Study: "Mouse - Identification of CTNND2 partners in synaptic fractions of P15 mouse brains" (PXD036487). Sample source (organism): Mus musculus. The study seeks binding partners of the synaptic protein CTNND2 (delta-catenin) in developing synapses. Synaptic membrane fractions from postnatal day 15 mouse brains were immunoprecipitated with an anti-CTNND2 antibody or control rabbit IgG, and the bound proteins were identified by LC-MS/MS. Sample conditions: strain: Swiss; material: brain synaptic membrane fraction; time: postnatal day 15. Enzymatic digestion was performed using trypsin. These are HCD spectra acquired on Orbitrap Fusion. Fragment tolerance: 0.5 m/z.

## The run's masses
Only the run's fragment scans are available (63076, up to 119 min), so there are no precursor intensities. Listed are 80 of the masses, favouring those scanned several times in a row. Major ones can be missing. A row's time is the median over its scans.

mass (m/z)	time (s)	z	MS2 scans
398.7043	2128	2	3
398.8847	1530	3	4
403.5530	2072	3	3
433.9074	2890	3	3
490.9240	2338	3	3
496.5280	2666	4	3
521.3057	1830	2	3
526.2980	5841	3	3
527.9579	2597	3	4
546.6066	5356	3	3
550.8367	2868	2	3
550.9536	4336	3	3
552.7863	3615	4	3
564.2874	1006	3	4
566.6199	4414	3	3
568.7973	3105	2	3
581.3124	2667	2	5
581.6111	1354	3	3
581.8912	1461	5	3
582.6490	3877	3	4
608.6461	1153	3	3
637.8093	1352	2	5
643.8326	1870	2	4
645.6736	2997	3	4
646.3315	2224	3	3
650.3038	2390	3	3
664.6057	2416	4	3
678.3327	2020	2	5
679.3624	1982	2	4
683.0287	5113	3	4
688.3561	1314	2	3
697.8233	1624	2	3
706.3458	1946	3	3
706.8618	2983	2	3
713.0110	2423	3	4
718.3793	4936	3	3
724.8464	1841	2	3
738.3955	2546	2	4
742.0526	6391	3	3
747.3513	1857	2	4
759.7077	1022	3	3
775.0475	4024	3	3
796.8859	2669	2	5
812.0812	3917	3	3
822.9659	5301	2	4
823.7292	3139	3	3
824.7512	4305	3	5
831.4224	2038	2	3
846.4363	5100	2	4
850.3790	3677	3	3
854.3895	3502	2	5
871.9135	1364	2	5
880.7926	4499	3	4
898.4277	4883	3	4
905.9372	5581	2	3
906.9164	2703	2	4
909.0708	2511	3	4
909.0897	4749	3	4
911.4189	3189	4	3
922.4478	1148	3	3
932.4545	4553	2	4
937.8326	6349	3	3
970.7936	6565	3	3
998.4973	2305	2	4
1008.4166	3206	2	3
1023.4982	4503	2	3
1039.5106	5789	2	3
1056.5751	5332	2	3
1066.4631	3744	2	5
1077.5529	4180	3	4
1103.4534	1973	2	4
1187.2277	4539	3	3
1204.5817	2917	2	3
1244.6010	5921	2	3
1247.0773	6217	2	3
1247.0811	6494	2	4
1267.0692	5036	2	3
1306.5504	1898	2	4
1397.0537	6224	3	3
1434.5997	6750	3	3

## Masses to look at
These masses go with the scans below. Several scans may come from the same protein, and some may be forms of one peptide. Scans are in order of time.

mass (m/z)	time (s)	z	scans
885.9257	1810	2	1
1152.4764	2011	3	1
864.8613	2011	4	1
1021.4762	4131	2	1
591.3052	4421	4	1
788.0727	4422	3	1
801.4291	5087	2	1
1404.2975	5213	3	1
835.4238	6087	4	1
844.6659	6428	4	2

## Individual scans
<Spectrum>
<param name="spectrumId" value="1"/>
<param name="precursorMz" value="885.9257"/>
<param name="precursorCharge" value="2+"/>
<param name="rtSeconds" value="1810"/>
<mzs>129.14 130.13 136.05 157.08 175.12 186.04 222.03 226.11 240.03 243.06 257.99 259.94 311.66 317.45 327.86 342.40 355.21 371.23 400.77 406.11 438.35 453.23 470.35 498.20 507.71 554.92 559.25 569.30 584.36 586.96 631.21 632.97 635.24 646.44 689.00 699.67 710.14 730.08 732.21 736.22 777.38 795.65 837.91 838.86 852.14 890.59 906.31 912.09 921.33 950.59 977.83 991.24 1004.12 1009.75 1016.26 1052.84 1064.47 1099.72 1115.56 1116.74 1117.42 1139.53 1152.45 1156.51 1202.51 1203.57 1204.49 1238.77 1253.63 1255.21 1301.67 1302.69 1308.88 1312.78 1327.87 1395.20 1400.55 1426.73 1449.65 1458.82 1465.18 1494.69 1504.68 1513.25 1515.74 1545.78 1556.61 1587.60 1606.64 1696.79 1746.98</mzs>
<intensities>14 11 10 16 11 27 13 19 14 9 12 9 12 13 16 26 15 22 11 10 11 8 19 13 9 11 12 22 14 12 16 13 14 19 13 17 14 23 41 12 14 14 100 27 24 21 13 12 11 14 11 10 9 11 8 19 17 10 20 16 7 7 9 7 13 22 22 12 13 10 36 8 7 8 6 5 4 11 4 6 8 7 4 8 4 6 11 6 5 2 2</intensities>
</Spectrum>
Fragment annotation: 635.24 -> y6 | 732.21 -> y7 | 890.59 -> y9 | 1115.56 -> y11 | 1202.51 -> y12 | 1301.67 -> y13 | 1400.55 -> y14 | 186.04 -> b2 | 243.06 -> b3 | 371.23 -> b4 | 470.35 -> b5 | 569.30 -> b6 | 129.14 -> y1-H2O | 226.11 -> b3-NH3 | 453.23 -> b5-NH3 | 736.22 -> b8-NH3 | 950.59 -> b10-H2O | 1606.64 -> b17-H2O | 1116.74 -> y11 isotope | 1302.69 -> y13 isotope
Possible sequences:
  NAGQVVSPQSAPACAENK (almost certain)

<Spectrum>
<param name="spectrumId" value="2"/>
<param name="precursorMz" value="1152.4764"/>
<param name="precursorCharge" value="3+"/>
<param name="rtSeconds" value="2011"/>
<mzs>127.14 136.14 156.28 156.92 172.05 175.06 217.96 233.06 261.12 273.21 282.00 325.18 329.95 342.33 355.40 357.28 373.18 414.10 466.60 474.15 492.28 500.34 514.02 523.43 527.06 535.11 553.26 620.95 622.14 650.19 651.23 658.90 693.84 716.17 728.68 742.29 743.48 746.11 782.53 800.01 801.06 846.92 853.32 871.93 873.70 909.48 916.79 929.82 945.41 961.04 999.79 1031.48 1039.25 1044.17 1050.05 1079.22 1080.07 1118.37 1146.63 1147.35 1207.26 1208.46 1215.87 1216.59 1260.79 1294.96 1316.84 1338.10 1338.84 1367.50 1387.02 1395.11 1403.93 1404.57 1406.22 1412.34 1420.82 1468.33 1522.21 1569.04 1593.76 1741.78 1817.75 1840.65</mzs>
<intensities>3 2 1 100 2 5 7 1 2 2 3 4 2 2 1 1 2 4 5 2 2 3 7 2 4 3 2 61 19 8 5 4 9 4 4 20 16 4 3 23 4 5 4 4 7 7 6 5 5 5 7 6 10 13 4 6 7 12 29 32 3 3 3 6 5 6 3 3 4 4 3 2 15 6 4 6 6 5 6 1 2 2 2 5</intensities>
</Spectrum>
Fragment annotation: 175.06 -> y1 | 650.19 -> y6 | 1044.17 -> y18²⁺ | 414.10 -> b3 | 620.95 -> b10²⁺ | 742.29 -> b12²⁺ | 800.01 -> b13²⁺ | 1403.93 -> b23²⁺ | 156.92 -> y1-H2O | 1146.63 -> precursor-H2O³⁺
Possible sequences:
  RQEAQQREVDQDDEENSEEDEMDSGTMVR (highly likely)

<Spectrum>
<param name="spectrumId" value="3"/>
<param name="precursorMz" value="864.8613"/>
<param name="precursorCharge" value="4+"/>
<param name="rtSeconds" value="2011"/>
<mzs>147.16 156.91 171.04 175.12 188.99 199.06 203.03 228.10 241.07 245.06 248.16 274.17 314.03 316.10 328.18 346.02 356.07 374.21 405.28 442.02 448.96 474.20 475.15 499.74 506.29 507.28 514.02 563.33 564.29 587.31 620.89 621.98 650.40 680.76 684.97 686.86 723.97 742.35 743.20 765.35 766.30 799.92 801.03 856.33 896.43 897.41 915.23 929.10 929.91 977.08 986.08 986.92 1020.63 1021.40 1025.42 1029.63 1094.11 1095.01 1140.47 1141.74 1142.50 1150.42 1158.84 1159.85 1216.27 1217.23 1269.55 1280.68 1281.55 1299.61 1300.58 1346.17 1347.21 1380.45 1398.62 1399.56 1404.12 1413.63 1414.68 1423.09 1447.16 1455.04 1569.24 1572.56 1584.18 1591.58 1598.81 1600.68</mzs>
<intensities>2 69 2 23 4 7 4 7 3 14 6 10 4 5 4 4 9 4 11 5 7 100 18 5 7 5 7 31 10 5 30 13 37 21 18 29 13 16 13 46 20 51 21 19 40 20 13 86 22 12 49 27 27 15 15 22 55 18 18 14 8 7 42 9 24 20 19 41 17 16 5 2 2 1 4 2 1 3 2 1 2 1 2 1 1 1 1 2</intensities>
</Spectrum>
Fragment annotation: 175.12 -> y1 | 274.17 -> y2 | 405.28 -> y3 | 203.03 -> y3²⁺ | 506.29 -> y4 | 563.33 -> y5 | 650.40 -> y6 | 765.35 -> y7 | 896.43 -> y8 | 448.96 -> y8²⁺ | 1025.42 -> y9 | 1140.47 -> y10 | 1269.55 -> y11 | 1398.62 -> y12 | 514.02 -> b8²⁺ | 620.89 -> b10²⁺ | 684.97 -> b11²⁺ | 742.35 -> b12²⁺ | 1598.81 -> b13 | 799.92 -> b13²⁺ | 929.10 -> b15²⁺ | 986.08 -> b16²⁺ | 1029.63 -> b17²⁺ | 686.86 -> b17³⁺ | 1094.11 -> b18²⁺ | 1158.84 -> b19²⁺ | 1216.27 -> b20²⁺ | 1280.68 -> b21²⁺ | 1346.17 -> b22²⁺ | 977.08 -> b16-H2O²⁺ | 1020.63 -> b17-H2O²⁺ | 564.29 -> y5 isotope | 766.30 -> y7 isotope | 1399.56 -> y12 isotope
Possible sequences:
  RQEAQQREVDQDDEENSEEDEMDSGTMVR selected as M+1 (highly likely)

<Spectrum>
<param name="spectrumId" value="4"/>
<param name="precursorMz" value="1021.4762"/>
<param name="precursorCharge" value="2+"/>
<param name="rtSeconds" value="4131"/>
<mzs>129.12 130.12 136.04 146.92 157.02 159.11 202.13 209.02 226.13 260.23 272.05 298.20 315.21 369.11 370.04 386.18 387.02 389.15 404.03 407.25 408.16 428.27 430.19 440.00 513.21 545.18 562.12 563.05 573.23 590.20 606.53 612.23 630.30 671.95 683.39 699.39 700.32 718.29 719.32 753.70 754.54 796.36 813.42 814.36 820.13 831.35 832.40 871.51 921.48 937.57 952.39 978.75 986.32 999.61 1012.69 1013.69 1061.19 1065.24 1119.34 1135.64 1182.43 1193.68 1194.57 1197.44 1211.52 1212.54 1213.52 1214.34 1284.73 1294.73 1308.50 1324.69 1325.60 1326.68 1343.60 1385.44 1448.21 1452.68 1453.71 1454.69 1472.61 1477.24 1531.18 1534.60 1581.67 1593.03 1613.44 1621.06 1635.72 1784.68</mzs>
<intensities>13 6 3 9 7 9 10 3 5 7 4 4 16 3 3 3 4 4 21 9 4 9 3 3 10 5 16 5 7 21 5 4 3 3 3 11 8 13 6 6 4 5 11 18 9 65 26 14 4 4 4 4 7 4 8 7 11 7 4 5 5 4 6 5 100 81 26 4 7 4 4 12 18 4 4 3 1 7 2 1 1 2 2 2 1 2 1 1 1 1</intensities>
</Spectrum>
Fragment annotation: 146.92 -> y1 | 260.23 -> y2 | 407.25 -> y3 | 699.39 -> y5 | 871.51 -> y7 | 986.32 -> y8 | 1211.52 -> y10 | 1324.69 -> y11 | 1452.68 -> y12 | 820.13 -> y13²⁺ | 202.13 -> b2 | 404.03 -> b4 | 590.20 -> b5 | 718.29 -> b6 | 831.35 -> b7 | 1343.60 -> b12 | 1635.72 -> b14 | 129.12 -> y1-H2O | 389.15 -> y3-H2O | 796.36 -> y6-H2O | 1194.57 -> y10-NH3 | 272.05 -> b3-NH3 | 386.18 -> b4-H2O | 387.02 -> b4-NH3 | 573.23 -> b5-NH3 | 813.42 -> b7-H2O | 1325.60 -> b12-H2O | 562.12 -> a5 | 814.36 -> y6 or b7-NH3 | 136.04 -> imm(Y) | 159.11 -> imm(W) | 719.32 -> b6 isotope | 832.40 -> b7 isotope | 1212.54 -> y10 isotope | 1453.71 -> y12 isotope
Possible sequences:
  NSSDWKIPQDGDYEFLK (almost certain)

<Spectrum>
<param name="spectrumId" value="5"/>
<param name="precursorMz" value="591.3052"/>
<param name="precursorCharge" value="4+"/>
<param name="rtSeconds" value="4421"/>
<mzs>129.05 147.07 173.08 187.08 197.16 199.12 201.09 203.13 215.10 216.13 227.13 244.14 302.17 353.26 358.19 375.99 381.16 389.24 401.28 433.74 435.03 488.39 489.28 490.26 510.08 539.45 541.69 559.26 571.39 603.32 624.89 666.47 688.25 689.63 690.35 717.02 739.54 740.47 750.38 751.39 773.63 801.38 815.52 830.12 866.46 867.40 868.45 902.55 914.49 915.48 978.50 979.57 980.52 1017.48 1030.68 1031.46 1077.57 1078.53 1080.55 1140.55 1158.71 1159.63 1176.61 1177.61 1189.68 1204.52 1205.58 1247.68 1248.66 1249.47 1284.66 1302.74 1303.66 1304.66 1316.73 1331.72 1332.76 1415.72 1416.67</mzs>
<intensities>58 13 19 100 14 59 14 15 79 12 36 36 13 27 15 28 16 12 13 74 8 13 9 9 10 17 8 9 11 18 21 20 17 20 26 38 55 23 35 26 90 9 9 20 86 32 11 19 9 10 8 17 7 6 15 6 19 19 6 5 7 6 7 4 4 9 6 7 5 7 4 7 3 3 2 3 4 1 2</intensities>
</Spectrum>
Fragment annotation: 147.07 -> y1 | 389.24 -> y3 | 488.39 -> y4 | 603.32 -> y5 | 302.17 -> y5²⁺ | 750.38 -> y6 | 375.99 -> y6²⁺ | 978.50 -> y8 | 1204.52 -> y10 | 1332.76 -> y11 | 559.26 -> y14³⁺ | 688.25 -> b6 | 801.38 -> b7 | 401.28 -> b7²⁺ | 902.55 -> b8 | 1030.68 -> b9 | 1158.71 -> b10 | 739.54 -> b19³⁺ | 129.05 -> y1-H2O | 1140.55 -> b10-H2O | 1205.58 -> y10 isotope
Possible sequences:
  KLDEDSLTKQPEEVFDVLEK (almost certain)

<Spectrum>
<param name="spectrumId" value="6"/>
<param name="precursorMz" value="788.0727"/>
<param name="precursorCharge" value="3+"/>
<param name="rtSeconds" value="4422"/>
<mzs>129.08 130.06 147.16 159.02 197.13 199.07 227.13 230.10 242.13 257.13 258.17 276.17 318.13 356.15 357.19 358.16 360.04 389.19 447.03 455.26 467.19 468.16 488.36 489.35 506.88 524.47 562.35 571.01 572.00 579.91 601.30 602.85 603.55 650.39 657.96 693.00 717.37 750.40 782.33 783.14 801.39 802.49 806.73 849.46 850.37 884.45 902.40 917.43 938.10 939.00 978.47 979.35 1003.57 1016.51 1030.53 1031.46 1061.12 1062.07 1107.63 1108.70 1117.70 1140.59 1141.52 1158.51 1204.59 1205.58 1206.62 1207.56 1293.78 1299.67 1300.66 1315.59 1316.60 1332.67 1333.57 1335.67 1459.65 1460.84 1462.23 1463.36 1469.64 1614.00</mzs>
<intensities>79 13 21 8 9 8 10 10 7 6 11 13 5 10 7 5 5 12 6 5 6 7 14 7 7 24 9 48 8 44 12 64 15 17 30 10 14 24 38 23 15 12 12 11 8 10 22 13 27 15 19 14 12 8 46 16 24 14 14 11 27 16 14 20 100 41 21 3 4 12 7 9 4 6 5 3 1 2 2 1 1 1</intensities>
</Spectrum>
The same neutral mass as scan 5, in a different charge state and at about the same time. The peaks in common include scan 5's b10, y1, y3, y4, y6, y8, y10 and y11.
Fragment annotation: 147.16 -> y1 | 276.17 -> y2 | 389.19 -> y3 | 488.36 -> y4 | 750.40 -> y6 | 849.46 -> y7 | 978.47 -> y8 | 1107.63 -> y9 | 1204.59 -> y10 | 602.85 -> y10²⁺ | 1332.67 -> y11 | 1460.84 -> y12 | 1003.57 -> y17²⁺ | 1061.12 -> y18²⁺ | 1117.70 -> y19²⁺ | 242.13 -> b2 | 601.30 -> b5 | 801.39 -> b7 | 902.40 -> b8 | 1030.53 -> b9 | 1158.51 -> b10 | 579.91 -> b10²⁺ | 693.00 -> b12²⁺ | 806.73 -> b14²⁺ | 938.10 -> b16²⁺ | 129.08 -> y1-H2O | 258.17 -> y2-H2O | 1315.59 -> y11-NH3 | 468.16 -> b4-H2O | 884.45 -> b8-H2O | 1140.59 -> b10-H2O | 571.01 -> b10-H2O²⁺ | 782.33 -> precursor-H2O³⁺ | 979.35 -> y8 isotope | 1031.46 -> b9 isotope | 1141.52 -> b10-H2O isotope | 1205.58 -> y10 isotope | 1316.60 -> y11-NH3 isotope | 1333.57 -> y11 isotope
Possible sequences:
  KLDEDSLTKQPEEVFDVLEK (almost certain)

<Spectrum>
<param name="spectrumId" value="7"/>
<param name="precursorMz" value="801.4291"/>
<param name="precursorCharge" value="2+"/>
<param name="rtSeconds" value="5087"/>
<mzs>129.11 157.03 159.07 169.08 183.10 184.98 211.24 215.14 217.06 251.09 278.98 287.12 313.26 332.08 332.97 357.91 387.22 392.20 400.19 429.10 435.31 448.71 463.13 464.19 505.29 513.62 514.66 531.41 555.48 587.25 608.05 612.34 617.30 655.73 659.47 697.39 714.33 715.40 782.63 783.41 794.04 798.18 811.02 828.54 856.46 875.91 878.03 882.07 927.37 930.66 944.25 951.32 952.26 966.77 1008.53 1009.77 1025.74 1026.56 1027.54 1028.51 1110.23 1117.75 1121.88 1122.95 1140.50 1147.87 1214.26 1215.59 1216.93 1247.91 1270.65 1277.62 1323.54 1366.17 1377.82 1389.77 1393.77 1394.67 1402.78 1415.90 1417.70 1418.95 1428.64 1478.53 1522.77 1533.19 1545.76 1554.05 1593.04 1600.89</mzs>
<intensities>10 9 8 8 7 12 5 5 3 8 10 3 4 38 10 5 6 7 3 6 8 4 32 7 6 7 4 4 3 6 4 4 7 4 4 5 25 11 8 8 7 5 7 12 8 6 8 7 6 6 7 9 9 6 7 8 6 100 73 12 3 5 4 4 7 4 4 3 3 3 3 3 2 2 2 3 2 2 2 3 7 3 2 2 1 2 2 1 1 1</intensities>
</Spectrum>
Fragment annotation: 617.30 -> y5 | 714.33 -> y6 | 828.54 -> y7 | 1026.56 -> y9 | 1270.65 -> y11 | 1417.70 -> y12 | 184.98 -> b2 | 332.08 -> b3 | 463.13 -> b4 | 697.39 -> y6-NH3 | 1008.53 -> y9-H2O | 435.31 -> a4 | 157.03 -> a2 or y1-H2O | 464.19 -> b4 isotope | 715.40 -> y6 isotope | 1027.54 -> y9 isotope
Possible sequences:
  AIFMIPTNPPPTFR (almost certain)

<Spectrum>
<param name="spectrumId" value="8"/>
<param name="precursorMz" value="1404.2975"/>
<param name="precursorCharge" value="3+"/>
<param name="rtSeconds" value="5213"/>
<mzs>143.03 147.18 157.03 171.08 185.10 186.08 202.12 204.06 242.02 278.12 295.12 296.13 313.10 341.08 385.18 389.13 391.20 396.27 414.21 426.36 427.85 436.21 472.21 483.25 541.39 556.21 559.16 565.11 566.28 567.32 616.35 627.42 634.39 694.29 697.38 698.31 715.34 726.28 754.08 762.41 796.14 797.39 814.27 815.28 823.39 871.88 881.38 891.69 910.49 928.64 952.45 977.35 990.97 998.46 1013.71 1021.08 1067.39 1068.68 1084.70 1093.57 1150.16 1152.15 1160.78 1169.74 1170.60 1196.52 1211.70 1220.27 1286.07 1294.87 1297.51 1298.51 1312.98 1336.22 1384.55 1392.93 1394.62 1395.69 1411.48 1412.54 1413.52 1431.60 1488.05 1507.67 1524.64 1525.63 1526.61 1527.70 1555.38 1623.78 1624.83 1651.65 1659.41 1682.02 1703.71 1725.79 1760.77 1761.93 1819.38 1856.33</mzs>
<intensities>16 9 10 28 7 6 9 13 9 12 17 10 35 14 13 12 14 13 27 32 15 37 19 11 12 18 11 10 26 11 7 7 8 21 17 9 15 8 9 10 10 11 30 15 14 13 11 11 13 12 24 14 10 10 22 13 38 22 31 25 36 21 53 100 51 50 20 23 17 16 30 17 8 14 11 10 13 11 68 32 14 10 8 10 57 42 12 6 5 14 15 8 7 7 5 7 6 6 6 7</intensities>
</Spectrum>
Fragment annotation: 147.18 -> y1 | 278.12 -> y2 | 436.21 -> y4 | 694.29 -> y6 | 823.39 -> y7 | 952.45 -> y8 | 1067.39 -> y9 | 1196.52 -> y10 | 1297.51 -> y11 | 1411.48 -> y12 | 1524.64 -> y13 | 1623.78 -> y14 | 1013.71 -> y18²⁺ | 1169.74 -> y21²⁺ | 1431.60 -> y26²⁺ | 171.08 -> b2 | 634.39 -> b7 | 762.41 -> b9 | 977.35 -> b11 | 881.38 -> b18²⁺ | 1093.57 -> b22²⁺ | 1150.16 -> b23²⁺ | 1294.87 -> b26²⁺ | 1659.41 -> y30-H2O²⁺ | 341.08 -> b4-H2O | 472.21 -> b5-H2O | 559.16 -> b6-H2O | 616.35 -> b7-H2O | 1084.70 -> b22-H2O²⁺ | 1220.27 -> b25-H2O²⁺ | 143.03 -> a2 | 928.64 -> y16²⁺ or b19-H2O²⁺ | 1286.07 -> b26-NH3²⁺ or b26-H2O²⁺ | 1298.51 -> y11 isotope | 1412.54 -> y12 isotope | 1525.63 -> y13 isotope | 1624.83 -> y14 isotope
Possible sequences:
  VASTMSGGANTMIEHGDTLPSQLGTMVINTEDEEEEGTMK (almost certain)

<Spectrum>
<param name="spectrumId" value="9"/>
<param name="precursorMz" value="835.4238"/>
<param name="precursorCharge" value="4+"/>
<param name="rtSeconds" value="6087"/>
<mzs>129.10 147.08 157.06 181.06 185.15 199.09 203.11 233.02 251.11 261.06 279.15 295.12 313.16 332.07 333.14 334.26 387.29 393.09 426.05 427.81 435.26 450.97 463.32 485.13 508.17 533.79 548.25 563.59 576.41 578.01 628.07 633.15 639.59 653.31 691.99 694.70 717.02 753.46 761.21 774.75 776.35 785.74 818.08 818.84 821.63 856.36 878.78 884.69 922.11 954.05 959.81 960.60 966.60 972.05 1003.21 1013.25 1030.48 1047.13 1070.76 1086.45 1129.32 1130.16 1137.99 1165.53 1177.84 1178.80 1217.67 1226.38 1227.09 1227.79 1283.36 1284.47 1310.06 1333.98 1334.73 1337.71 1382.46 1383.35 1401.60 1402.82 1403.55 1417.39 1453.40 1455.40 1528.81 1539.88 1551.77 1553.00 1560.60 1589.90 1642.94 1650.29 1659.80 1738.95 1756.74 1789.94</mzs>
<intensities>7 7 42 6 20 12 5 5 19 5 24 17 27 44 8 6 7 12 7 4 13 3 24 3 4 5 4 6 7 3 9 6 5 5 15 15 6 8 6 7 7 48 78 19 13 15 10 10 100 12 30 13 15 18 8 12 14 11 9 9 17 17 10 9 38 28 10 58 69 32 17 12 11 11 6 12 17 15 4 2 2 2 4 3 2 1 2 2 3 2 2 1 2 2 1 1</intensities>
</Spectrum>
Compared with scan 7, this peptide measures about 1736.82 Da heavier. Recurring here: scan 7's b2, b3 and b4.
Fragment annotation: 147.08 -> y1 | 393.09 -> y3 | 450.97 -> y7²⁺ | 1401.60 -> y11 | 878.78 -> y14²⁺ | 1030.48 -> y16²⁺ | 1129.32 -> y18²⁺ | 1177.84 -> y19²⁺ | 785.74 -> y19³⁺ | 1226.38 -> y20²⁺ | 818.08 -> y20³⁺ | 1283.36 -> y21²⁺ | 1333.98 -> y22²⁺ | 1382.46 -> y23²⁺ | 922.11 -> y23³⁺ | 959.81 -> y24³⁺ | 1003.21 -> y25³⁺ | 185.15 -> b2 | 332.07 -> b3 | 463.32 -> b4 | 576.41 -> b5 | 856.36 -> b15²⁺ | 129.10 -> y1-H2O | 157.06 -> a2 | 435.26 -> a4 | 548.25 -> a5
Possible sequences:
  AIFMIPTNPPPTFRKPELWSDNFMDFVK (almost certain)

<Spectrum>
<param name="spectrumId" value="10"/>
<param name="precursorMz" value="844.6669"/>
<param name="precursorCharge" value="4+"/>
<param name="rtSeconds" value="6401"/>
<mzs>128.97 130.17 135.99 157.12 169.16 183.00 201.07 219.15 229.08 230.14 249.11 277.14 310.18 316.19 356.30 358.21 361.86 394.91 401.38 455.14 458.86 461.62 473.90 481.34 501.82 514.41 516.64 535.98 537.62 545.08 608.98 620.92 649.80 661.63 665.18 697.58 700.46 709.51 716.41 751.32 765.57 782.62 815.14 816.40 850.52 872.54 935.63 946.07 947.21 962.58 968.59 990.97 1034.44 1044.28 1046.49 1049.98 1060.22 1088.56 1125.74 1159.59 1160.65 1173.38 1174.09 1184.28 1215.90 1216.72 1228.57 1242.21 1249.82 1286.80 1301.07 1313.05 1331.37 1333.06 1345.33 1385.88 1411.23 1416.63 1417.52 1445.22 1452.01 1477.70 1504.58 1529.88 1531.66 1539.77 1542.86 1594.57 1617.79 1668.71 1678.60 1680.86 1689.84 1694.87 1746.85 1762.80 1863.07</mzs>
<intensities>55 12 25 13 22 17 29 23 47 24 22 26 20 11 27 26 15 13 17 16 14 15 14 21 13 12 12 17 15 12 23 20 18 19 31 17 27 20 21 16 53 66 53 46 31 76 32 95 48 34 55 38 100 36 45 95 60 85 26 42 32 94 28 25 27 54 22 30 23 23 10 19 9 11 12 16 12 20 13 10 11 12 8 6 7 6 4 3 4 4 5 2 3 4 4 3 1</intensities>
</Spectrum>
Fragment annotation: 310.18 -> y2 | 277.14 -> y5²⁺ | 716.41 -> y6 | 1046.49 -> y10 | 1159.59 -> y11 | 1416.63 -> y13 | 1529.88 -> y14 | 765.57 -> y14²⁺ | 815.14 -> y15²⁺ | 872.54 -> y16²⁺ | 946.07 -> y17²⁺ | 1060.22 -> y19²⁺ | 1173.38 -> y21²⁺ | 782.62 -> y21³⁺ | 1301.07 -> y23²⁺ | 1452.01 -> y26²⁺ | 968.59 -> y26³⁺ | 1049.98 -> y28³⁺ | 229.08 -> b2 | 358.21 -> b3 | 816.40 -> b14²⁺ | 1746.85 -> b15 | 1044.28 -> b18²⁺ | 1286.80 -> b23²⁺ | 128.97 -> y1-H2O | 455.14 -> b4-H2O | 201.07 -> a2 | 135.99 -> imm(Y) | 1160.65 -> y11 isotope | 1417.52 -> y13 isotope
Possible sequences:
  LDEDSLTKQPEEVFDVLEKLGEGSYGSVYK selected as M+1 (almost certain)

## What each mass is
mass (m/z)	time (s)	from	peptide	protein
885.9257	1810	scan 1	NAGQVVSPQSAPACAENK	Slc4a10
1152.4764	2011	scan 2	RQEAQQREVDQDDEENSEEDEMDSGTMVR	Stk4
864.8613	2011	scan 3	RQEAQQREVDQDDEENSEEDEMDSGTMVR selected as M+1	Stk4
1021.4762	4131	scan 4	NSSDWKIPQDGDYEFLK	Stk4
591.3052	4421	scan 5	KLDEDSLTKQPEEVFDVLEK	Stk4
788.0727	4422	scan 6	KLDEDSLTKQPEEVFDVLEK	Stk4
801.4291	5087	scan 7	AIFMIPTNPPPTFR	Stk4 (or a close relative)
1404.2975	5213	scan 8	VASTMSGGANTMIEHGDTLPSQLGTMVINTEDEEEEGTMK	Stk4
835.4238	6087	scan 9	AIFMIPTNPPPTFRKPELWSDNFMDFVK	Stk4
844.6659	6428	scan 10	LDEDSLTKQPEEVFDVLEKLGEGSYGSVYK selected as M+1	Stk4

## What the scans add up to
- Scans 2, 3, 4, 5, 6, 7, 8, 9 and 10: 7 peptides of Serine/threonine-protein kinase 4 (Stk4, Q9JI11). These scans cover residues 16-46, 232-259, 304-332, 343-382 and 421-437 of its 487 residues. 1 of the peptides could also come from a close relative.